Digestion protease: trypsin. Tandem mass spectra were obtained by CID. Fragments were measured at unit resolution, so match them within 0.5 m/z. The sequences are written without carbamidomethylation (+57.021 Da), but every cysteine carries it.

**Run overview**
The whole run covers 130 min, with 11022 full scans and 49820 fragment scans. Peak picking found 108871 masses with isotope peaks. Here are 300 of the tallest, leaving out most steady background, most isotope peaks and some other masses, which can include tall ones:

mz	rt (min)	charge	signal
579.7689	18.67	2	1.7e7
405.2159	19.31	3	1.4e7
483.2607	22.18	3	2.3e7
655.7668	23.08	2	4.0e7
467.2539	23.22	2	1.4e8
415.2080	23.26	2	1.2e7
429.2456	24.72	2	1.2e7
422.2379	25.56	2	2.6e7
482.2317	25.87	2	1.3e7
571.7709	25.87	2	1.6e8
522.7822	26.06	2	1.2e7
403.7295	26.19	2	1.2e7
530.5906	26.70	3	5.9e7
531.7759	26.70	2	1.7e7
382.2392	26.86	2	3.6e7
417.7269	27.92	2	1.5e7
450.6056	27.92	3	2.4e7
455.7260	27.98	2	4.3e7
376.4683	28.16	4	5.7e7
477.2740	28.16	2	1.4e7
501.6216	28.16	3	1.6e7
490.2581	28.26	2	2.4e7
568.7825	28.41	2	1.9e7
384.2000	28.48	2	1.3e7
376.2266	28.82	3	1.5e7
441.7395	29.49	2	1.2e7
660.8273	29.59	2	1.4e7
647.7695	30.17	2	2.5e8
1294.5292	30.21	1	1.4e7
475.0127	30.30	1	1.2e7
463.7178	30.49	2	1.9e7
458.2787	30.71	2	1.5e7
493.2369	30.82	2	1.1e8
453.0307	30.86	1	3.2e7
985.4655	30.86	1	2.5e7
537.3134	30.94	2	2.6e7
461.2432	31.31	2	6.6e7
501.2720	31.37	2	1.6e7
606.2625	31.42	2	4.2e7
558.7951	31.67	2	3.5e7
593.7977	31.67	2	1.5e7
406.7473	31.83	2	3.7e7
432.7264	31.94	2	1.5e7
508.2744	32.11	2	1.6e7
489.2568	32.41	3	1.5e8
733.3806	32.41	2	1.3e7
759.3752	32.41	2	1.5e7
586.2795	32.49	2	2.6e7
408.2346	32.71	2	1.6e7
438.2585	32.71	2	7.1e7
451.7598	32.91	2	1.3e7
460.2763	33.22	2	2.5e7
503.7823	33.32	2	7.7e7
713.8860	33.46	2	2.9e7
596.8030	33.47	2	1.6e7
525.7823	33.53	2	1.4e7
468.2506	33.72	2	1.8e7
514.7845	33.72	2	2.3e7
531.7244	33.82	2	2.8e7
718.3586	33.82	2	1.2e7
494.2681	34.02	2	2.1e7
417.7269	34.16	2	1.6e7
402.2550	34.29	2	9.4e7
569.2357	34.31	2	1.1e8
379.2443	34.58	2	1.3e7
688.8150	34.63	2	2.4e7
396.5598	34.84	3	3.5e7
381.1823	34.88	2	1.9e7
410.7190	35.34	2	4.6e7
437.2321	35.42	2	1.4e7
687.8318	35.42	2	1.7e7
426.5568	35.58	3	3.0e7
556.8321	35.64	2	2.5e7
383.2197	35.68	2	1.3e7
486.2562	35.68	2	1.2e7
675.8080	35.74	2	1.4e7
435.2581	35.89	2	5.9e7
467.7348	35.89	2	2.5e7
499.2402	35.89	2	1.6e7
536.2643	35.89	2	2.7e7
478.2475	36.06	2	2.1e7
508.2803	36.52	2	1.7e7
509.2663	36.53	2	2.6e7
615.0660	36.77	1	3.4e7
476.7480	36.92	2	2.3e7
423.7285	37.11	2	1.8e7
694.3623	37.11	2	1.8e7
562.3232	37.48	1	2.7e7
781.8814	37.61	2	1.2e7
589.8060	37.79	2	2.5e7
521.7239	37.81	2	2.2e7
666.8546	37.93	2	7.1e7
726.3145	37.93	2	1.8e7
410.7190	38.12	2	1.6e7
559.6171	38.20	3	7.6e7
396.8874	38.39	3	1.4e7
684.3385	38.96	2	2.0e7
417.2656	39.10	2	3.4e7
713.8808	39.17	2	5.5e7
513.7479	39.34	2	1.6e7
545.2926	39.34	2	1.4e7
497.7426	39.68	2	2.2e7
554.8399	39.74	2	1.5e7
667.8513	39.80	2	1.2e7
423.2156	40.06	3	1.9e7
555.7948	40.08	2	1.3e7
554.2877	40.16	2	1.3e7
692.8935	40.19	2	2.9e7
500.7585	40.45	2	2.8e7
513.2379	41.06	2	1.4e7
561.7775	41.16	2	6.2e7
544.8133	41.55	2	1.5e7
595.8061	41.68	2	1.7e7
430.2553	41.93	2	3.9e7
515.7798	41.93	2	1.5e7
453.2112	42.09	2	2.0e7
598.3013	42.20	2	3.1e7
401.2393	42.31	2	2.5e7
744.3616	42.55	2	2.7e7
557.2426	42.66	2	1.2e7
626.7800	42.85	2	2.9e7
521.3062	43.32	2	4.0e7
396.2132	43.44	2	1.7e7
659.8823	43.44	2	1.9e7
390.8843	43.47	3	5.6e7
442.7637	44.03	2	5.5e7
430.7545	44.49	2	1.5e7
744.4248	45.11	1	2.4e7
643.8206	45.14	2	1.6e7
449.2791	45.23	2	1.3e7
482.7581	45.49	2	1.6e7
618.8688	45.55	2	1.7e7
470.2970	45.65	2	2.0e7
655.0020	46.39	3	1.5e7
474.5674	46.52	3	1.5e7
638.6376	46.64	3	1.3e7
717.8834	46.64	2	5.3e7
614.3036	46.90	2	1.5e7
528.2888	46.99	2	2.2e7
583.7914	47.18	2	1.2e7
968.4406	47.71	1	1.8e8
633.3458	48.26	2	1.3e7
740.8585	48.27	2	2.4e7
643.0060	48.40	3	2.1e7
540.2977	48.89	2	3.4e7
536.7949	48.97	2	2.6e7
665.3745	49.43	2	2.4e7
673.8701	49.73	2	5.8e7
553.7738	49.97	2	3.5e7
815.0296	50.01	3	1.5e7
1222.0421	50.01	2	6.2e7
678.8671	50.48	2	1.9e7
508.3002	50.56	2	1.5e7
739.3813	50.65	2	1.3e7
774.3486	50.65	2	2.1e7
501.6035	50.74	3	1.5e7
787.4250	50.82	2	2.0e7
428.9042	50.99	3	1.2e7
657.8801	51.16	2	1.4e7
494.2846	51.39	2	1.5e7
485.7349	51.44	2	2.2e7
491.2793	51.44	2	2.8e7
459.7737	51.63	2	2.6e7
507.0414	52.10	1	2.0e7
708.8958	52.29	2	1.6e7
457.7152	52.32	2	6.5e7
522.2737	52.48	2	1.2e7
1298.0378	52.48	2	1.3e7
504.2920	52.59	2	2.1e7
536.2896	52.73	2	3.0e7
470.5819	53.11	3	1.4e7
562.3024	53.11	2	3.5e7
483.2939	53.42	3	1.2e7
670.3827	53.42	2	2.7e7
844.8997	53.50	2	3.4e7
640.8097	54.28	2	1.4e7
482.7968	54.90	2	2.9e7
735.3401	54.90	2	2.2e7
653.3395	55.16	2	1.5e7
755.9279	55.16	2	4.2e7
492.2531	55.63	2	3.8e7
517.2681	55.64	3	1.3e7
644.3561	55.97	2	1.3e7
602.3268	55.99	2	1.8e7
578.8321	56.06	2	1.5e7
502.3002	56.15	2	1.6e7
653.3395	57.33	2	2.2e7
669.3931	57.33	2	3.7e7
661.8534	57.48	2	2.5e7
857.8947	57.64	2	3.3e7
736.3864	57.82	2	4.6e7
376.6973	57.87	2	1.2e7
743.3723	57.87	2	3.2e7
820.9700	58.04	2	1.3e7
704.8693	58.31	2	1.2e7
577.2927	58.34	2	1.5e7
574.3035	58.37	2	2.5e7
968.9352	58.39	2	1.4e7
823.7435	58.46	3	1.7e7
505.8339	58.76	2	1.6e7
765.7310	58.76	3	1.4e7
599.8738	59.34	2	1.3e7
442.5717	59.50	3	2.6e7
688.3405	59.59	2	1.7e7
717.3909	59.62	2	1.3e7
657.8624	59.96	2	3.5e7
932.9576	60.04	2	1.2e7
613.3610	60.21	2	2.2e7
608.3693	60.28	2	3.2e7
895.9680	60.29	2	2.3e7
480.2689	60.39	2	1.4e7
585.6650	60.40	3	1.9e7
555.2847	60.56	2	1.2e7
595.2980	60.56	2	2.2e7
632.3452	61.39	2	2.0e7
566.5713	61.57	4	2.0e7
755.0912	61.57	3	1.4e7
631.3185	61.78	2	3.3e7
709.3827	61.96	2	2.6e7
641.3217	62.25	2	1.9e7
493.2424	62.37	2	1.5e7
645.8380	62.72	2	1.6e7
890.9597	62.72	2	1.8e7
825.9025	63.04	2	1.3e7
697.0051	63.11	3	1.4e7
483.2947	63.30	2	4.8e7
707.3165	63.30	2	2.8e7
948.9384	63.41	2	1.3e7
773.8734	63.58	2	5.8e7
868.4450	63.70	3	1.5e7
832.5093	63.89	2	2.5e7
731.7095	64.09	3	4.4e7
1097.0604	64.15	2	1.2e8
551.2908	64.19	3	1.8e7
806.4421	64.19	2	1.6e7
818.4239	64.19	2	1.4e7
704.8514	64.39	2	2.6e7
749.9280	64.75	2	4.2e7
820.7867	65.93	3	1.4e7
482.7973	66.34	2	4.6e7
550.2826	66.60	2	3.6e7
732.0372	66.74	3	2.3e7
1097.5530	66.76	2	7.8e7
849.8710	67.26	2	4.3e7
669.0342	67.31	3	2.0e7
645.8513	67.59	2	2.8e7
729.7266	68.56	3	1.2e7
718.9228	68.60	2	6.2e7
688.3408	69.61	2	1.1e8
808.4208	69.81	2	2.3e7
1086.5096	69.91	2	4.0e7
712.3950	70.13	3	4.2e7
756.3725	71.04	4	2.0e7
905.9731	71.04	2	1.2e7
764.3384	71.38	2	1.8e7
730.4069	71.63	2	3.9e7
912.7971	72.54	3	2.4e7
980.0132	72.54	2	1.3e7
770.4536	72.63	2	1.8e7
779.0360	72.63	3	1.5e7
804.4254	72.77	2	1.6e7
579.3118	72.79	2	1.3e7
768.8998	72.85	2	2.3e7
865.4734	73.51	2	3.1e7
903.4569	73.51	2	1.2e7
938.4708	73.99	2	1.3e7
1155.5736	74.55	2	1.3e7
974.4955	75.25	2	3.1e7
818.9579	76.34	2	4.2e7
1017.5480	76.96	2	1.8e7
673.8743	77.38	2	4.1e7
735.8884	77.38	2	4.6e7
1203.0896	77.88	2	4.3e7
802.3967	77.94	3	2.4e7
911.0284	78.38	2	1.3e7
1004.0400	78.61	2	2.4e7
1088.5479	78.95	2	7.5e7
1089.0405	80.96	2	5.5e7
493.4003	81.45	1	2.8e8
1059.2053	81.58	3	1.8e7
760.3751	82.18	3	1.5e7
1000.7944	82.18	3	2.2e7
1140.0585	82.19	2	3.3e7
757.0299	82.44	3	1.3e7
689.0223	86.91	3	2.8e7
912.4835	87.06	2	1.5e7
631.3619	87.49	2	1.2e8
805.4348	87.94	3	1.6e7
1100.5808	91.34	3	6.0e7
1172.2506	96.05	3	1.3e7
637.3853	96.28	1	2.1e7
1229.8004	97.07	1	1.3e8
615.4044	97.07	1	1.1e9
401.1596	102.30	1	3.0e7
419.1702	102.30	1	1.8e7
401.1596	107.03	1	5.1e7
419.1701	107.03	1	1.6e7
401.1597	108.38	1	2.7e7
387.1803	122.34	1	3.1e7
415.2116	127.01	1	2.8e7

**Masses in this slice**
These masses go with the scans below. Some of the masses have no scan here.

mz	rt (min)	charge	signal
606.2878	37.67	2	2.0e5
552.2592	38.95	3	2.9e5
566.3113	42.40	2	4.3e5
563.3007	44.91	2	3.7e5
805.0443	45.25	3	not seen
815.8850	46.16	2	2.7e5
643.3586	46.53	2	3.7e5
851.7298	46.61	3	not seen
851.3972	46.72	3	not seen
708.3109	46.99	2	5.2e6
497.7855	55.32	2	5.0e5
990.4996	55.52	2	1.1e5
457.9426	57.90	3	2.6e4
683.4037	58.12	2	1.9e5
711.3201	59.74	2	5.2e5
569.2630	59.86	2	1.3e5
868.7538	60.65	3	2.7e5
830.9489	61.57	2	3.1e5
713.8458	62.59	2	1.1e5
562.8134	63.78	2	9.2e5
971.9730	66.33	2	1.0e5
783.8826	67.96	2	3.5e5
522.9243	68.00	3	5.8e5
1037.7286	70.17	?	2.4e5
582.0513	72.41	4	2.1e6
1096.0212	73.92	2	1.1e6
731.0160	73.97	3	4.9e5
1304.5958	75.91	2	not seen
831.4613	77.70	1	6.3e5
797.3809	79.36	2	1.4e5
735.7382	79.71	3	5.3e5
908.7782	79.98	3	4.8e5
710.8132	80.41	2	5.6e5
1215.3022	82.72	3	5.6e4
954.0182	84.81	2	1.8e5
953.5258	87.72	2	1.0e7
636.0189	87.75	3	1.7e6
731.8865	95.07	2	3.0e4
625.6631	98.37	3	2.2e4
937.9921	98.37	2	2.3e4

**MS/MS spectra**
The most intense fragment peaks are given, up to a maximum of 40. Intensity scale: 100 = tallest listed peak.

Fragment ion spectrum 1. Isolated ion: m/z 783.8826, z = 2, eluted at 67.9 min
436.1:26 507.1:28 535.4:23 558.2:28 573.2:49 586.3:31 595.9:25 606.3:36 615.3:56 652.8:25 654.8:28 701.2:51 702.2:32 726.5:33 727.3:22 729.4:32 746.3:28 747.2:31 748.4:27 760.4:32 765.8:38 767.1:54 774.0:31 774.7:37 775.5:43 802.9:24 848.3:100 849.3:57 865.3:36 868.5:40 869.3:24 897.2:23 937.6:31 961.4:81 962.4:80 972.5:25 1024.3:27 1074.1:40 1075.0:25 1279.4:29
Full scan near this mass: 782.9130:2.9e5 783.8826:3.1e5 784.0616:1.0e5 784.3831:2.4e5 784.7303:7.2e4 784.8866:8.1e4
Rank 1: DFDEVLFQHFAAK
Match confidence: 0.99
Could also be: none found
Fragment ions: 436.1 y4+, 507.1 b4+, 573.2 y5+, 606.3 b5+, 652.8 y11++, 701.2 y6+, 726.5 y12++, 774.7 prec-H2O++, 848.3 y7+, 849.3 y7+ isotope, 961.4 y8+

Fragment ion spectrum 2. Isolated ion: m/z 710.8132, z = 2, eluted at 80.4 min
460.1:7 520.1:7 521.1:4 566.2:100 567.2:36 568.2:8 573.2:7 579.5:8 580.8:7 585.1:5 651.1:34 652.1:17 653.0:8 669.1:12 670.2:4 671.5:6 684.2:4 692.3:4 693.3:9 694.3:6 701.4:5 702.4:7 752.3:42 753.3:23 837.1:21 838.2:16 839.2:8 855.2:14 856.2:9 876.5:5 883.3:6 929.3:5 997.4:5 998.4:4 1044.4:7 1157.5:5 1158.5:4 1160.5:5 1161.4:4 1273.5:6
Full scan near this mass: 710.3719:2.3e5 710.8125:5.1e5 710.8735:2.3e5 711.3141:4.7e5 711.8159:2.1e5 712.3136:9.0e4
Rank 1: EMYNMWPFFR
Match confidence: 0.99
Could also be: none found
Fragment ions: 520.1 b4-H2O+, 566.2 y4+, 567.2 y4+ isotope, 580.8 y8++, 651.1 b5-H2O+, 669.1 b5+, 670.2 b5+ isotope, 752.3 y5+, 753.3 y5+ isotope, 837.1 b6-H2O+, 855.2 b6+, 856.2 b6+ isotope, 883.3 y6+, 997.4 y7+, 1160.5 y8+, 1161.4 y8+ isotope, 1273.5 y9-H2O+

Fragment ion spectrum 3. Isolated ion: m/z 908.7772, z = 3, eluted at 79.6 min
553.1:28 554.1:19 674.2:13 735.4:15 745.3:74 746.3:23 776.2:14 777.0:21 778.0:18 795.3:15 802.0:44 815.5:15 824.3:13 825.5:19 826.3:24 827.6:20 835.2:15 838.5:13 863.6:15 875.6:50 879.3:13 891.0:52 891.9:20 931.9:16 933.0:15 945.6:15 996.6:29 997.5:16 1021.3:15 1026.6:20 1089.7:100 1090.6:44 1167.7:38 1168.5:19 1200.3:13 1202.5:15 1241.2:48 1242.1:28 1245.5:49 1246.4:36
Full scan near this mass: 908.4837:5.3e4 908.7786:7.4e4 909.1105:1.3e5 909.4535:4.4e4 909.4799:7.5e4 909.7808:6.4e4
Rank 1: NEFGVWEIFLPNNADGSPAIPHGSR
Match confidence: 0.90
Could also be: none found
Fragment ions: 553.1 y5+, 745.3 y15++, 802.0 y16++, 875.6 y17++, 931.9 y18++, 996.6 y19++, 1089.7 y20++, 1167.7 y22++, 1241.2 y23++

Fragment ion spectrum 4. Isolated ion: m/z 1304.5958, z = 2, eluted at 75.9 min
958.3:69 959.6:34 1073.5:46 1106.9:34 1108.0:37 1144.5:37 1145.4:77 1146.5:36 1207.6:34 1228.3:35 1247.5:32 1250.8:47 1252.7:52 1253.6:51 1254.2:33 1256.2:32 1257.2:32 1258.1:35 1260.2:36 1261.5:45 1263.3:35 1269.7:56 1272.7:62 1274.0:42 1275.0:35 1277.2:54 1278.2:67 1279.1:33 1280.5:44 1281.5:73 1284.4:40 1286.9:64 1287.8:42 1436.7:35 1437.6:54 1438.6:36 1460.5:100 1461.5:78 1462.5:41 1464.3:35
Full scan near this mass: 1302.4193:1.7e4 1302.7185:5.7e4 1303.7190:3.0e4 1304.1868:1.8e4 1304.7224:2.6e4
Rank 1: SFEQCDYEIEYADGGSSLGVLLR
Match confidence: 0.60
Could also be: none found
Fragment ions: 958.3 y10+, 1073.5 y11+, 1144.5 y12+, 1436.7 y14+, 1464.3 b11+

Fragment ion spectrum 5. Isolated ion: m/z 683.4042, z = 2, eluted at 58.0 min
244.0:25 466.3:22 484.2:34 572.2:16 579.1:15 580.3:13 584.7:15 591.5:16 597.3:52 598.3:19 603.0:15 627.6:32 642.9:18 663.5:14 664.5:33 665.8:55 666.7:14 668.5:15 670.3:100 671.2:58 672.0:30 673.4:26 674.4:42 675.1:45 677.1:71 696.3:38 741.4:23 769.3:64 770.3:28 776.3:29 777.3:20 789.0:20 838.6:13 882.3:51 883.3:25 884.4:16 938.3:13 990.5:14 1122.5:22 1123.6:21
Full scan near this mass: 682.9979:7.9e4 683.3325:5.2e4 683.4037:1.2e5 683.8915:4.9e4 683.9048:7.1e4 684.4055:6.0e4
Rank 1: VVLTAIVPDDVPK
Match confidence: 0.90
Could also be: none found
Fragment ions: 244.0 y2+, 466.3 b5-H2O+, 484.2 b5+, 597.3 b6+, 598.3 b6+ isotope, 670.3 y6+, 674.4 prec-H2O++, 675.1 prec-NH3++, 696.3 b7+, 769.3 y7+, 770.3 y7+ isotope, 882.3 y8+, 883.3 y8+ isotope, 1122.5 b11+

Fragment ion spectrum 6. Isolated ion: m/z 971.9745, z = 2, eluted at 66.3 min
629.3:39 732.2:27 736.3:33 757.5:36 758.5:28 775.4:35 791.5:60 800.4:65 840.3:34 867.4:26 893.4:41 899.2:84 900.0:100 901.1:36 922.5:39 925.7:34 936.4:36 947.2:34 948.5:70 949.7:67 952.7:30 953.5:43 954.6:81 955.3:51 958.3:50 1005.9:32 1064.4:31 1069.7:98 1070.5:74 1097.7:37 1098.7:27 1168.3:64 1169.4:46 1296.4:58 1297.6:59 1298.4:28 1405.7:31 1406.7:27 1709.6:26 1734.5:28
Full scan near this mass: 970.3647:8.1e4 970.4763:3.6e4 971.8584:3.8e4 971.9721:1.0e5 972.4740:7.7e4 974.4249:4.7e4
Rank 1: DFVATLQSDSFQQEISK
Match confidence: 0.90
Could also be: none found
Fragment ions: 629.3 b6-H2O+, 732.2 y6+, 775.4 b7+, 791.5 y14++, 1064.4 b10+, 1168.3 y10+, 1169.4 y10+ isotope, 1296.4 y11+, 1297.6 y11+ isotope, 1709.6 b15+

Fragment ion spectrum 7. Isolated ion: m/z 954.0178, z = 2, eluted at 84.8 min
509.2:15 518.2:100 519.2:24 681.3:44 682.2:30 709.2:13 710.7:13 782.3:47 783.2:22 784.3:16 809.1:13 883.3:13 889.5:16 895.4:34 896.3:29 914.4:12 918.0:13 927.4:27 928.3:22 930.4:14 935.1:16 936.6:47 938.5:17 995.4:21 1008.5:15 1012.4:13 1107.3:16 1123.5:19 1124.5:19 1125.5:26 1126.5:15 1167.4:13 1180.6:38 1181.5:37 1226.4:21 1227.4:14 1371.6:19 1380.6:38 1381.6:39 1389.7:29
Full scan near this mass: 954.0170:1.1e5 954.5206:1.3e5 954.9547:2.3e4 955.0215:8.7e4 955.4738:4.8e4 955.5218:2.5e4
Rank 1: EAVNISLGN[Deamidated]LLTYPFVR
Match confidence: 0.99
Could also be: none found
Fragment ions: 509.2 b5-H2O+, 518.2 y4+, 519.2 y4+ isotope, 681.3 y5+, 709.2 b7-H2O+, 782.3 y6+, 783.2 y6+ isotope, 889.5 y16++, 895.4 y7+, 995.4 b10-NH3+, 1008.5 y8+, 1012.4 b10+, 1123.5 y9+, 1125.5 b11+, 1126.5 b11+ isotope, 1180.6 y10+, 1226.4 b12+, 1227.4 b12+ isotope, 1371.6 b13-H2O+, 1380.6 y12+, 1381.6 y12+ isotope, 1389.7 b13+

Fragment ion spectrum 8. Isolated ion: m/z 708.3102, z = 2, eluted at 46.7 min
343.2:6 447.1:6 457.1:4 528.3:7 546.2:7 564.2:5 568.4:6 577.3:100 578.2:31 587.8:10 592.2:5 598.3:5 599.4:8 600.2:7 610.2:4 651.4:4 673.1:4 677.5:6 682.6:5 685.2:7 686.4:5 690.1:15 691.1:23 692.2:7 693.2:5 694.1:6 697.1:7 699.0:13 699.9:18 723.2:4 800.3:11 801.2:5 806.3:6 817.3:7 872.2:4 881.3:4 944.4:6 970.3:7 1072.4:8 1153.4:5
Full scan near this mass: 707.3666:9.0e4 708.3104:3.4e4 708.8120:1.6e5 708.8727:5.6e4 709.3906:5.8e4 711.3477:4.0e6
Rank 1: unknown

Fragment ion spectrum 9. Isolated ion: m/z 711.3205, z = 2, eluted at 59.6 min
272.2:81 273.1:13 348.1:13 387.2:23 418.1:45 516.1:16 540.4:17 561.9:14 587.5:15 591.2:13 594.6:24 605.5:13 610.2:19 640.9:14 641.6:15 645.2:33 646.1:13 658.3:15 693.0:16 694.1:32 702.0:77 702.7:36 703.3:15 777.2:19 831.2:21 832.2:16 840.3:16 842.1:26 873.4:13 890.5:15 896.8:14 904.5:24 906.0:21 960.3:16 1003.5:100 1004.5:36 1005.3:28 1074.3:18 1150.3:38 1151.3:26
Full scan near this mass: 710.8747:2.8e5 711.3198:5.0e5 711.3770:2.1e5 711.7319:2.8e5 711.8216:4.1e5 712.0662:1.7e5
Rank 1: SFLDQWEEDPR
Match confidence: 0.99
Could also be: none found
Fragment ions: 272.2 y2+, 348.1 b3+, 387.2 y3+, 516.1 y4+, 591.2 b5+, 645.2 y5+, 646.1 y5+ isotope, 702.0 prec-H2O++, 777.2 b6+, 831.2 y6+, 1074.3 y8+, 1150.3 b9+, 1151.3 b9+ isotope

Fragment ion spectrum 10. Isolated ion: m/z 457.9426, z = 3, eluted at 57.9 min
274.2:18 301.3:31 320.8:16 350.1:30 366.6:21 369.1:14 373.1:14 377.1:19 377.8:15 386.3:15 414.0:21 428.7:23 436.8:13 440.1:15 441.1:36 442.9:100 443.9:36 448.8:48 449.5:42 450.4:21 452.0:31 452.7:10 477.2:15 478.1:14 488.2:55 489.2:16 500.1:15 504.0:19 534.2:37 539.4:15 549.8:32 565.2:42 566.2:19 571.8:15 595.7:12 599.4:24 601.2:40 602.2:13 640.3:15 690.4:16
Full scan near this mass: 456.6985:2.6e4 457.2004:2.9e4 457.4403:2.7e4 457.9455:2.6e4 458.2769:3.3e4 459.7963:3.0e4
Rank 1: RLLGVTMLDVVR
Match confidence: 0.99
Could also be: none found
Fragment ions: 274.2 y2+, 301.3 y5++, 320.8 b6++, 366.6 y6++, 373.1 y3+, 386.3 b7++, 440.1 b4+, 442.9 b8++, 452.0 prec-H2O+++, 488.2 y4+, 489.2 y4+ isotope, 539.4 b5+, 549.8 b10++, 599.4 b11++ or y11-H2O++, 601.2 y5+, 602.2 y5+ isotope, 640.3 b6+

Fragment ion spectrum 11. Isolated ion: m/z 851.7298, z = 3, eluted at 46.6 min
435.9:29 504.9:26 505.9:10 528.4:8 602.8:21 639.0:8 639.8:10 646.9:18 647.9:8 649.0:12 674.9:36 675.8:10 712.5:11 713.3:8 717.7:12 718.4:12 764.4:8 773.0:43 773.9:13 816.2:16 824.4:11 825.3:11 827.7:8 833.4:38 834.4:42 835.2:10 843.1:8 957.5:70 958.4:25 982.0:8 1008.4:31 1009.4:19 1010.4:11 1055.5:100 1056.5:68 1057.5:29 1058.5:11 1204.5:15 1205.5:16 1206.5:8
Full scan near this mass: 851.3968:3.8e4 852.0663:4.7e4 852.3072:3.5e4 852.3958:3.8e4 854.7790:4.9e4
Rank 1: YREEQLEEAEAPVPSGMVTCTR with an M+1 precursor
Match confidence: 0.60
Could also be: none found
Fragment ions: 435.9 y3+, 504.9 y9++, 602.8 y11++, 674.9 b11++, 773.0 b13++, 824.4 y7+, 1008.4 y9+, 1009.4 y9+ isotope, 1204.5 y11+

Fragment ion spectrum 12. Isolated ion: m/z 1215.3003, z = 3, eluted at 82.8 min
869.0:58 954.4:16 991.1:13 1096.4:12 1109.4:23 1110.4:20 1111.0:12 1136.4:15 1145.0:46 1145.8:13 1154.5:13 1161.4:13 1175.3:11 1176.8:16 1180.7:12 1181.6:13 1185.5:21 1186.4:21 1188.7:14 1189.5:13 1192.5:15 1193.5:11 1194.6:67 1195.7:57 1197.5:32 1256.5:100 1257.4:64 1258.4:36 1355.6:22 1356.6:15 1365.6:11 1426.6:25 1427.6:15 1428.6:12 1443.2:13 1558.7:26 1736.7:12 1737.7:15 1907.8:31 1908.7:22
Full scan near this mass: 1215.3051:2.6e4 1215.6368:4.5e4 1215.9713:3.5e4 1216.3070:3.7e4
Rank 1: LIGIISYGTSGSTSDKLDVPNVAVPTYVAYASAWK
Match confidence: 0.60
Could also be: none found
Fragment ions: 869.0 y16++, 954.4 b19++, 1096.4 y20++, 1109.4 b22++, 1136.4 b23-NH3++ or b23-H2O++, 1145.0 b23++, 1154.5 y21++, 1185.5 b24-H2O++, 1188.7 y22-H2O++, 1194.6 b24++, 1197.5 y22++, 1256.5 y11+, 1257.4 y11+ isotope, 1355.6 y12+, 1356.6 y12+ isotope, 1426.6 y13+, 1427.6 y13+ isotope, 1443.2 y28++, 1558.7 y30-H2O++, 1736.7 y16+, 1737.7 y16+ isotope, 1907.8 b19+, 1908.7 b19+ isotope

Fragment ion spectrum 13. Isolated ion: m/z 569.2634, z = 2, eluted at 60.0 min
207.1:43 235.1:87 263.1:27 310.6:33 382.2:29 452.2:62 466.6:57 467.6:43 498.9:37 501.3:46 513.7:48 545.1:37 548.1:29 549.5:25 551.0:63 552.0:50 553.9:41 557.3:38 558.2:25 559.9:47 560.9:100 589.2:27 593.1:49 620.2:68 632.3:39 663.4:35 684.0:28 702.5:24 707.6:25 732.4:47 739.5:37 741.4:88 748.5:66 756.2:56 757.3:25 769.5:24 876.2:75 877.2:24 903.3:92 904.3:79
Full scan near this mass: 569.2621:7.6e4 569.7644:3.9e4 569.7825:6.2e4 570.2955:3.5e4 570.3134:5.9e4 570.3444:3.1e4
Rank 1: AYFYWMTR
Match confidence: 0.90
Could also be: none found
Fragment ions: 207.1 a2+, 235.1 b2+, 382.2 b3+, 452.2 y6++, 545.1 b4+, 559.9 prec-H2O++, 593.1 y4+, 756.2 y5+, 757.3 y5+ isotope, 903.3 y6+

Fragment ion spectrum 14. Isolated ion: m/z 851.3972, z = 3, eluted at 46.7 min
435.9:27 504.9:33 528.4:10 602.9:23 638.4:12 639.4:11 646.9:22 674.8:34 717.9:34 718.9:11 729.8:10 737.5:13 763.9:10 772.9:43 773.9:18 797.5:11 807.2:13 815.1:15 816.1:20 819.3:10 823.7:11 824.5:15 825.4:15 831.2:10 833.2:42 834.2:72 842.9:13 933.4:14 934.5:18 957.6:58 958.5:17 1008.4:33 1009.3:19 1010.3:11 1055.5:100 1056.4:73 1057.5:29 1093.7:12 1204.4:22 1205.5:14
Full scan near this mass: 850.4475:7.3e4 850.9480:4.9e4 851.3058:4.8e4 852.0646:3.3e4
Rank 1: YREEQLEEAEAPVPSGMVTCTR
Match confidence: 0.90
Could also be: none found
Fragment ions: 435.9 y3+, 504.9 y9++, 602.9 y11++, 638.4 y12++, 674.8 b11++, 763.9 b13-H2O++, 772.9 b13++, 807.2 y7-NH3+, 819.3 b6+, 824.5 y7+, 1008.4 y9+, 1009.3 y9+ isotope, 1204.4 y11+, 1205.5 y11+ isotope

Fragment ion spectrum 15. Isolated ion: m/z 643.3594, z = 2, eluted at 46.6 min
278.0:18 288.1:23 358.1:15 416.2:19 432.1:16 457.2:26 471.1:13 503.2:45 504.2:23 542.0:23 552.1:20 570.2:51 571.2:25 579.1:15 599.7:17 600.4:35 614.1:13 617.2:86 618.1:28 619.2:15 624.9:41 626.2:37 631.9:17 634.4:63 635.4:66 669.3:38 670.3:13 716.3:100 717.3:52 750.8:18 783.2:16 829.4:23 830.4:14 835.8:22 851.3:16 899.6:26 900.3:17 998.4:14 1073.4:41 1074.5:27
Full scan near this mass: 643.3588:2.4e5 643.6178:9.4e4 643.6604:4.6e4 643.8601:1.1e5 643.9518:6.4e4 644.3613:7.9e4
Rank 1: LVDEIVNSQLR
Match confidence: 0.99
Could also be: none found
Fragment ions: 288.1 y2+, 416.2 y3+, 457.2 b4+, 503.2 y4+, 570.2 b5+, 571.2 b5+ isotope, 617.2 y5+, 618.1 y5+ isotope, 634.4 prec-H2O++, 669.3 b6+, 670.3 b6+ isotope, 716.3 y6+, 717.3 y6+ isotope, 783.2 b7+, 829.4 y7+, 830.4 y7+ isotope, 998.4 b9+, 1073.4 y9+, 1074.5 y9+ isotope

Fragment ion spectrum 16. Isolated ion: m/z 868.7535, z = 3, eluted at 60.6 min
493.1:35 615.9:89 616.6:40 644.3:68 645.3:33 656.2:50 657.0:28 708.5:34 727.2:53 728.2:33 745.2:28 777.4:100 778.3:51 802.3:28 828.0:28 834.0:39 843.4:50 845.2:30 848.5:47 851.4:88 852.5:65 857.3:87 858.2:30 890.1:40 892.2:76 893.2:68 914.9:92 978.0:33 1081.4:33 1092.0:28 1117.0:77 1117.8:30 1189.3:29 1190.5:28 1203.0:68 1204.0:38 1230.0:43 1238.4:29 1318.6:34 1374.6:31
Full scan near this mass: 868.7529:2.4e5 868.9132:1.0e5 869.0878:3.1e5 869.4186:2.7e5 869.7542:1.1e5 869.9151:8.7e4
Rank 1: TVGDPFKSDIEQGPQIDPEQFEK
Match confidence: 0.90
Could also be: none found
Fragment ions: 644.3 y11++, 708.5 y12++, 745.2 b7+ or y19+++, 777.4 y6+, 778.3 y6+ isotope, 802.3 y21+++, 857.3 b16++, 892.2 y7+, 914.9 b17++, 1092.0 b20++, 1117.0 y19++, 1189.3 b11+, 1203.0 y21++, 1230.0 b22++, 1374.6 b13+

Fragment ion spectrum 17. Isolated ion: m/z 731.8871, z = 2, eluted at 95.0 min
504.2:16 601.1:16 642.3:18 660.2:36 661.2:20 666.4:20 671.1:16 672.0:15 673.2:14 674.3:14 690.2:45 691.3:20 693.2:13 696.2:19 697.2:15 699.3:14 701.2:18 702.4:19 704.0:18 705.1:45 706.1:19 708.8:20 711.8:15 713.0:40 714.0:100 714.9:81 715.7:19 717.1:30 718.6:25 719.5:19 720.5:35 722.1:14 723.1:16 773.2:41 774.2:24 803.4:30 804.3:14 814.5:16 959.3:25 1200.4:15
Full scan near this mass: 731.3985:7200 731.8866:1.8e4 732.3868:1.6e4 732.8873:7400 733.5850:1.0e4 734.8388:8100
Rank 1: DKDAMVLSVLQML
Match confidence: 0.99
Could also be: none found
Fragment ions: 504.2 y4+, 642.3 b6-H2O+, 660.2 b6+, 661.2 b6+ isotope, 674.3 y12++, 690.2 y6+, 691.3 y6+ isotope, 723.1 prec-H2O++, 773.2 b7+, 774.2 b7+ isotope, 803.4 y7+, 804.3 y7+ isotope, 959.3 b9+, 1200.4 b11+

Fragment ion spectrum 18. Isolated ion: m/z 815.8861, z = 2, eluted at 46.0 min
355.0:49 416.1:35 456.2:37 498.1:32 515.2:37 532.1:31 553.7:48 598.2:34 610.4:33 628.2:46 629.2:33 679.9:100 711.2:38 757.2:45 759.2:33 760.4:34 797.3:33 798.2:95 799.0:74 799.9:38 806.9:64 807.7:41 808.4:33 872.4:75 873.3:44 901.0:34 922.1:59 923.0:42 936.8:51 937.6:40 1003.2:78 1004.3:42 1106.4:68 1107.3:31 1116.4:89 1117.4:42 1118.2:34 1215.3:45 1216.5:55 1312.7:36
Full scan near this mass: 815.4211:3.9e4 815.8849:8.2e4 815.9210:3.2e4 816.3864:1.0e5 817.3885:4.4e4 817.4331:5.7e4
Rank 1: STNIVIMDSYSDSAK
Match confidence: 0.90
Could also be: none found
Fragment ions: 416.1 b4+, 498.1 b5-NH3+, 515.2 b5+, 628.2 b6+, 757.2 y7+, 759.2 b7+, 806.9 prec-H2O++, 872.4 y8+, 873.3 y8+ isotope, 1003.2 y9+, 1004.3 y9+ isotope, 1116.4 y10+, 1117.4 y10+ isotope, 1215.3 y11+

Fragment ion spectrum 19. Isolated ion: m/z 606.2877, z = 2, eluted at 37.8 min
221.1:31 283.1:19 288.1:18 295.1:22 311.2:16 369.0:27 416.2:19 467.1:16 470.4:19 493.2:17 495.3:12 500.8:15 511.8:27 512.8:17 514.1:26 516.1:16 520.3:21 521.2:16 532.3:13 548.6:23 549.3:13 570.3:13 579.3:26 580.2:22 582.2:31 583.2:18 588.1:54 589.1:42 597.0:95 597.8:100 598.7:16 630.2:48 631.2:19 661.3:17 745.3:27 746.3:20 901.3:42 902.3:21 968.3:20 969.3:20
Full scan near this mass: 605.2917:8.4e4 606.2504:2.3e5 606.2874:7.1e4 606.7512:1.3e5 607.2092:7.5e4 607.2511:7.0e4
Rank 1: FYGVDPGTAER
Match confidence: 0.90
Could also be: none found
Fragment ions: 283.1 a2+, 311.2 b2+, 467.1 b4+, 582.2 b5+, 597.0 prec-H2O++, 630.2 y6+, 631.2 y6+ isotope, 661.3 b6-H2O+, 745.3 y7+, 901.3 y9+, 902.3 y9+ isotope

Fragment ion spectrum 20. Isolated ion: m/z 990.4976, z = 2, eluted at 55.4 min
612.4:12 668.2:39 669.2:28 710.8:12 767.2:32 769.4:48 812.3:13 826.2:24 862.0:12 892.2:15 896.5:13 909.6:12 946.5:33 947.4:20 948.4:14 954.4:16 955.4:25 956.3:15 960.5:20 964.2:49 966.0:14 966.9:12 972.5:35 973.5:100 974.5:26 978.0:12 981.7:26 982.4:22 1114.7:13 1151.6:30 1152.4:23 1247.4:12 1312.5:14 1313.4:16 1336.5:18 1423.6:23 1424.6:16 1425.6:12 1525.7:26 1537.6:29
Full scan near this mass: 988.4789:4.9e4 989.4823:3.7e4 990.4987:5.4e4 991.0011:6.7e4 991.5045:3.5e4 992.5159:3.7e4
Rank 1: VNEITSGQGVEVVYDSVGK
Match confidence: 0.90
Could also be: none found
Fragment ions: 668.2 y6+, 767.2 y7+, 812.3 b8-NH3+, 981.7 prec-H2O++, 1151.6 y11+, 1152.4 y11+ isotope, 1312.5 b13+, 1336.5 y13+, 1423.6 y14+, 1424.6 y14+ isotope

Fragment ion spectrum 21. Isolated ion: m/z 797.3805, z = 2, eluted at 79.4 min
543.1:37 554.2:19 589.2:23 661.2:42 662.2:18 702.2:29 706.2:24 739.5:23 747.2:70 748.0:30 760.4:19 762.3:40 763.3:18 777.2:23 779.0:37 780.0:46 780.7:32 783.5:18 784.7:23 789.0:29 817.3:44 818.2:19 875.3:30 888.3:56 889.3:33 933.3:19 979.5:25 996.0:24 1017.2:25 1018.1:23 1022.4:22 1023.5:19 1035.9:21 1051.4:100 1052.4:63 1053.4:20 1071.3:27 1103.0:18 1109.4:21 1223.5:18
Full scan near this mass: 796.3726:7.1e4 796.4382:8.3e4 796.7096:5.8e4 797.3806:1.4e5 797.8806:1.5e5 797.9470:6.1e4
Rank 1: AWGDIYADLDDLAR
Match confidence: 0.90
Could also be: none found
Fragment ions: 543.1 b5+, 589.2 y5+, 702.2 y6+, 706.2 b6+, 762.3 y13++, 777.2 b7+, 817.3 y7+, 818.2 y7+ isotope, 888.3 y8+, 889.3 y8+ isotope, 1051.4 y9+, 1052.4 y9+ isotope

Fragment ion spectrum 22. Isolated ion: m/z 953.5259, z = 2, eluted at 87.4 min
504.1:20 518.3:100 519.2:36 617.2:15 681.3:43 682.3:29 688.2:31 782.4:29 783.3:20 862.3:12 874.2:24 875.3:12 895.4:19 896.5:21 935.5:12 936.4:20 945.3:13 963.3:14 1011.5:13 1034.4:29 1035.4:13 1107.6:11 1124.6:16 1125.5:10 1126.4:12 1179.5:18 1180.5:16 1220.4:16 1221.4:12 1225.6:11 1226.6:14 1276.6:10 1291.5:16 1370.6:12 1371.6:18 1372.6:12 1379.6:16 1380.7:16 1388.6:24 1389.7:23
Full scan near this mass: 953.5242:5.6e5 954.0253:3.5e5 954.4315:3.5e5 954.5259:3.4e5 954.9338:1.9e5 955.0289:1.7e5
Against scan 7, the neutral mass is about 0.98 Da lighter. The peaks in common include scan 7's y4+, y5+, y6+ and y7+.
Rank 1: EAVNISLGNLLTYPFVR
Match confidence: 0.90
Could also be: none found
Fragment ions: 518.3 y4+, 519.2 y4+ isotope, 681.3 y5+, 782.4 y6+, 895.4 y7+, 1011.5 b10+, 1107.6 b11-NH3+, 1124.6 b11+, 1125.5 b11+ isotope, 1179.5 y10+, 1180.5 y10+ isotope, 1225.6 b12+, 1370.6 b13-H2O+, 1371.6 b13-NH3+, 1372.6 b13-NH3+ isotope, 1379.6 y12+, 1380.7 y12+ isotope, 1388.6 b13+, 1389.7 b13+ isotope

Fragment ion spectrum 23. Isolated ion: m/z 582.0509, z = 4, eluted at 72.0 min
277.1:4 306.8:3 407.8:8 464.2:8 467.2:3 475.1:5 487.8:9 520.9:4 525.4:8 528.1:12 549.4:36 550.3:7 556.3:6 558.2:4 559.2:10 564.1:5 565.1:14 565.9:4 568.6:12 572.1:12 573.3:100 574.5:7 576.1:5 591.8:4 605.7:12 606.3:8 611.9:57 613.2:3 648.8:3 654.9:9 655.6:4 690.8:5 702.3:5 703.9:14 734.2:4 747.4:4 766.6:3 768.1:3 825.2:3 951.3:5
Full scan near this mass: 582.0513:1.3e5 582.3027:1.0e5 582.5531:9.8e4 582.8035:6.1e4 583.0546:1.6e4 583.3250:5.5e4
Rank 1: no confident match

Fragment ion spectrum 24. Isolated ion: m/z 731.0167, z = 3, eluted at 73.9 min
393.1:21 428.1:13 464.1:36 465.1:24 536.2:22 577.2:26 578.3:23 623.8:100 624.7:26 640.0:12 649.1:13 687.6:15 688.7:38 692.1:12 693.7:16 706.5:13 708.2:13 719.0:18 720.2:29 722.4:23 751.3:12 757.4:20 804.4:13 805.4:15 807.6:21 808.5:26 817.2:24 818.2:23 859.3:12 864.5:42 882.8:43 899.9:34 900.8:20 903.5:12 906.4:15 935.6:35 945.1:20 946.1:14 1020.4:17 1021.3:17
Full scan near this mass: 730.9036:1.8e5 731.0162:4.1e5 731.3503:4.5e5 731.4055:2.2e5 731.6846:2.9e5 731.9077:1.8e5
Rank 1: YYTPEYQPQDTDILAAFR
Match confidence: 0.99
Could also be: none found
Fragment ions: 393.1 y3+, 428.1 b3+, 464.1 y4+, 577.2 y5+, 623.8 y11++, 693.7 b11++, 751.3 b12++, 805.4 y7+, 817.2 b6+, 864.5 b14++, 882.8 y15++, 899.9 b15++, 906.4 y8+, 935.6 b16++, 1021.3 y9+

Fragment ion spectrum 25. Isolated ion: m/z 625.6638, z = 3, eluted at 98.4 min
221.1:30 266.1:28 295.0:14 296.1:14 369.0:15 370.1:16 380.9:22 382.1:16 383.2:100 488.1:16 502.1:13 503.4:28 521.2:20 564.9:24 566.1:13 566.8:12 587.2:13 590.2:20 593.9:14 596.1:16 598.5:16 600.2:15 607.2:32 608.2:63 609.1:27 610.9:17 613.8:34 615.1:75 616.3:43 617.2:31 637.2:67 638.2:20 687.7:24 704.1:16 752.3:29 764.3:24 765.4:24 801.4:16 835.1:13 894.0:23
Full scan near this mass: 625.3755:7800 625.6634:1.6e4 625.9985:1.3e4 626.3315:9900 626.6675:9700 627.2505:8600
Rank 1: ELEELEALLADFGVAQK
Match confidence: 0.90
Could also be: none found
Fragment ions: 521.2 b9++, 566.8 y11++, 613.8 b11++, 687.7 y13++ or b12++, 752.3 y14++, 764.3 y7+, 765.4 b14++, 801.4 b15++

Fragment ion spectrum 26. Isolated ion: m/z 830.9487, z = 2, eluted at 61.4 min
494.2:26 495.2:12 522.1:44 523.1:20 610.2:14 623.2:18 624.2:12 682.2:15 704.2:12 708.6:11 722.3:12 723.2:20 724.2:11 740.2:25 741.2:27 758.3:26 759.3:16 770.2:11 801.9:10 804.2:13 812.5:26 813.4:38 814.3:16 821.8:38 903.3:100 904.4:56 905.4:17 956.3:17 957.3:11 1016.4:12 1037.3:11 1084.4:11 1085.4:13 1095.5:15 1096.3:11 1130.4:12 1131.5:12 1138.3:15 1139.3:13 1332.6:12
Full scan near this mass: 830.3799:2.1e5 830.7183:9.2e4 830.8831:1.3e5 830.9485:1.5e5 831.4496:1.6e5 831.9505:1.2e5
Rank 1: AGTVTTNIPQAIAEFK
Match confidence: 0.90
Could also be: none found
Fragment ions: 494.2 y4+, 740.2 b8-H2O+, 741.2 b8-NH3+, 758.3 b8+, 759.3 b8+ isotope, 821.8 prec-H2O++, 903.3 y8+, 904.4 y8+ isotope, 1016.4 y9+, 1037.3 b11-NH3+, 1130.4 y10+, 1332.6 y12+

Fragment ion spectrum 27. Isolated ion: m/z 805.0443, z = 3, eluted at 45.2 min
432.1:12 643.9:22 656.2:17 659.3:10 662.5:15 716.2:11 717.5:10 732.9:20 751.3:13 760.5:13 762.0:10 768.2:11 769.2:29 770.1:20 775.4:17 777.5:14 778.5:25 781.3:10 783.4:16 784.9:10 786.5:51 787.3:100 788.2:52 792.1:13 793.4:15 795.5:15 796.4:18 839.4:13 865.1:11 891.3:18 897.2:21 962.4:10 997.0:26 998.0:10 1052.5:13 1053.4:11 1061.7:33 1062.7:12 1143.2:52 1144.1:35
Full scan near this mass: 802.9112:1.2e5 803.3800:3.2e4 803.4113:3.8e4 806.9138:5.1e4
Rank 1: KYEAEDQDVSMLLSEQDREK
Match confidence: 0.90
Could also be: none found
Fragment ions: 432.1 y3+, 762.0 b13++, 775.4 y13++, 786.5 y6-H2O+, 787.3 y6-NH3+, 788.2 y6-NH3+ isotope, 796.4 b14-H2O++, 839.4 y14++, 891.3 y7+, 897.2 y15++, 962.4 b8-NH3+, 997.0 y17++, 1061.7 y18++, 1143.2 y19++

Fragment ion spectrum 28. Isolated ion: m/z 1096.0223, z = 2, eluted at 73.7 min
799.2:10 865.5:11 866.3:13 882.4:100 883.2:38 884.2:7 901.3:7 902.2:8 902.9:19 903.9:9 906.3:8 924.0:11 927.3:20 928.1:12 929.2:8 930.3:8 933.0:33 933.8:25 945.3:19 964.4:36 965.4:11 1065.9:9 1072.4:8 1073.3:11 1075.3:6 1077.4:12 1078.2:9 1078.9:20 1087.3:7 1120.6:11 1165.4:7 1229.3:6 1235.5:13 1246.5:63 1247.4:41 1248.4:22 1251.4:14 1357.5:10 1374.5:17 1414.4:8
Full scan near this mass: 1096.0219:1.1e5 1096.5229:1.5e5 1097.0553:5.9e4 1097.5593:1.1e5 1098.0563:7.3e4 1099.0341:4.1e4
Rank 1: YYTPEYQPQDTDILAAFR
Match confidence: 0.90
Could also be: none found
Fragment ions: 799.2 b6-H2O+, 882.4 y15++, 906.3 y8+, 927.3 b7-H2O+, 933.0 y16++, 945.3 b7+, 1246.5 y11+, 1247.4 y11+ isotope, 1357.5 y12-NH3+, 1374.5 y12+

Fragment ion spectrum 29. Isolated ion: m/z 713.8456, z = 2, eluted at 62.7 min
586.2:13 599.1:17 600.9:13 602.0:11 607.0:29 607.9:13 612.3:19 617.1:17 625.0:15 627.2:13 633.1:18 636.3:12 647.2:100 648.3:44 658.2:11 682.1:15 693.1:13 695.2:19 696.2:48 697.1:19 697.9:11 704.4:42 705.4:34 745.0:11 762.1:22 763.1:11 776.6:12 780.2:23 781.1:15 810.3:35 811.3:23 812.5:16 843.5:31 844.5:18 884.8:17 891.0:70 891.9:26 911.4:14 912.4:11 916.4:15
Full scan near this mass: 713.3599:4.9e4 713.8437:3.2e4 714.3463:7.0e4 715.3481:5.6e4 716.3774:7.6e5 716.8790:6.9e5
Rank 1: TTADDLYPLFDR
Match confidence: 0.90
Could also be: none found
Fragment ions: 599.1 b6-H2O+, 617.1 b6+, 647.2 y5+, 648.3 y5+ isotope, 704.4 prec-H2O++, 780.2 b7+, 781.1 b7+ isotope, 810.3 y6+, 811.3 y6+ isotope

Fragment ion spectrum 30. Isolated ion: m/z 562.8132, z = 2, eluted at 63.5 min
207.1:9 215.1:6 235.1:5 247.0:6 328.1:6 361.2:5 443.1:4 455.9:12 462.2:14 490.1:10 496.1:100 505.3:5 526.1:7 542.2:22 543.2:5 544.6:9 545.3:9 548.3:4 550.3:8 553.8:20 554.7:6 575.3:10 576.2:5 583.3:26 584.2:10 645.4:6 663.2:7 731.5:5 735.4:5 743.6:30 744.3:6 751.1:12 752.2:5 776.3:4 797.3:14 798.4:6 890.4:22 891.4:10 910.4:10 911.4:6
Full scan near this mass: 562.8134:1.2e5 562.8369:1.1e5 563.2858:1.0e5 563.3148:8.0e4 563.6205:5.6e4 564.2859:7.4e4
Rank 1: SFDSLLTTLK
Match confidence: 0.90
Could also be: none found
Fragment ions: 207.1 a2+, 235.1 b2+, 361.2 y3+, 462.2 y4+, 550.3 b5+, 553.8 prec-H2O++, 575.3 y5+, 576.2 y5+ isotope, 663.2 b6+, 890.4 y8+, 891.4 y8+ isotope

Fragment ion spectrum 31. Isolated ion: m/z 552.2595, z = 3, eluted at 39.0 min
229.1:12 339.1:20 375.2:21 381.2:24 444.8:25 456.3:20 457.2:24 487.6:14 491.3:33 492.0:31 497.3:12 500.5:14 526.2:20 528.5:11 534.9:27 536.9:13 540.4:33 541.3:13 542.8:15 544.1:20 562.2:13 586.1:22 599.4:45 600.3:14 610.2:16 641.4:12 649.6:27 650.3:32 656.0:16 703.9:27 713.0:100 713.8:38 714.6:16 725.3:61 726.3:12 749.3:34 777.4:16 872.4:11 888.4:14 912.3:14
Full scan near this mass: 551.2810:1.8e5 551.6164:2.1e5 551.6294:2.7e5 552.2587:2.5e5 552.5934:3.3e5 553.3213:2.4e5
Rank 1: EVQKEEYYEFYK
Match confidence: 0.99
Could also be: none found
Fragment ions: 229.1 b2+, 339.1 b3-H2O+, 375.2 y5++, 444.8 b7-H2O++, 457.2 y3+, 526.2 b8-H2O++, 586.1 y4+ or y8++, 599.4 b9++, 650.3 y9++, 749.3 y5+, 912.3 y6+

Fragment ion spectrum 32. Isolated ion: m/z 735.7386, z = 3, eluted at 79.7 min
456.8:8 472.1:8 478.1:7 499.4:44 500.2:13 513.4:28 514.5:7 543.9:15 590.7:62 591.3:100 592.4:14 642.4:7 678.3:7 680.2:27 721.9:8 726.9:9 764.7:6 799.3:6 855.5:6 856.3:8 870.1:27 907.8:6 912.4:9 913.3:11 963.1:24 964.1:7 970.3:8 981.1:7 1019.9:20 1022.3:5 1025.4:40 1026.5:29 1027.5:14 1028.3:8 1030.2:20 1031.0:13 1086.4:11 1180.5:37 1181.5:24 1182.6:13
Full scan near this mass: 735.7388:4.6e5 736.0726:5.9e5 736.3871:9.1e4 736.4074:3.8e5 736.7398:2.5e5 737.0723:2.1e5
Rank 1: NSLLLYHAIPIYESISMLK
Match confidence: 0.90
Could also be: none found
Fragment ions: 456.8 b8++, 478.1 y4+, 513.4 b9++, 590.7 y10++, 591.3 y5+, 592.4 y5+ isotope, 678.3 y6+, 855.5 b15-H2O++, 907.8 b16++, 912.4 b8+, 970.3 y8+, 1025.4 b9+, 1026.5 b9+ isotope, 1030.2 b18++, 1180.5 y10+, 1181.5 y10+ isotope

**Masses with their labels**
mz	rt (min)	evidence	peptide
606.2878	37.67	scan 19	FYGVDPGTAER
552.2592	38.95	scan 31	EVQKEEYYEFYK
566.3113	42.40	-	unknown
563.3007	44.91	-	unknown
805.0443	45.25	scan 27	KYEAEDQDVSMLLSEQDREK
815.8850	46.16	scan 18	STNIVIMDSYSDSAK
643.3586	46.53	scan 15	LVDEIVNSQLR
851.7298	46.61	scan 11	YREEQLEEAEAPVPSGMVTCTR with an M+1 precursor (uncertain)
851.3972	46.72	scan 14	YREEQLEEAEAPVPSGMVTCTR
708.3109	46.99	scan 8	unknown
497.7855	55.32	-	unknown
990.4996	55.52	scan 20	VNEITSGQGVEVVYDSVGK
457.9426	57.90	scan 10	RLLGVTMLDVVR
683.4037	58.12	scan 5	VVLTAIVPDDVPK
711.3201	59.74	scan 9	SFLDQWEEDPR
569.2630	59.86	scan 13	AYFYWMTR
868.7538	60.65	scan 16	TVGDPFKSDIEQGPQIDPEQFEK
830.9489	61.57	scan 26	AGTVTTNIPQAIAEFK
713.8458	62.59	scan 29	TTADDLYPLFDR
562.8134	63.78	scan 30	SFDSLLTTLK
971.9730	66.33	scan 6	DFVATLQSDSFQQEISK
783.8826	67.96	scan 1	DFDEVLFQHFAAK
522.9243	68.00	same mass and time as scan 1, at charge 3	DFDEVLFQHFAAK
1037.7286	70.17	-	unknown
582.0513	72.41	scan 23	unknown
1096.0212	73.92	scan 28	YYTPEYQPQDTDILAAFR
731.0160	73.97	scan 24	YYTPEYQPQDTDILAAFR
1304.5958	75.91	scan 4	SFEQCDYEIEYADGGSSLGVLLR (uncertain)
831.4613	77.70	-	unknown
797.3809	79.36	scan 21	AWGDIYADLDDLAR
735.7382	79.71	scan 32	NSLLLYHAIPIYESISMLK
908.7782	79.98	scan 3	NEFGVWEIFLPNNADGSPAIPHGSR
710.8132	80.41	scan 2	EMYNMWPFFR
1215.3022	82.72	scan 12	LIGIISYGTSGSTSDKLDVPNVAVPTYVAYASAWK (uncertain)
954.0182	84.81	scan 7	EAVNISLGN[Deamidated]LLTYPFVR
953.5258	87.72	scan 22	EAVNISLGNLLTYPFVR
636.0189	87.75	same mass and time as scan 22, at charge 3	EAVNISLGNLLTYPFVR
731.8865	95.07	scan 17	DKDAMVLSVLQML
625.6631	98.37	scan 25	ELEELEALLADFGVAQK
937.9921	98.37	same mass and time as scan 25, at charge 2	ELEELEALLADFGVAQK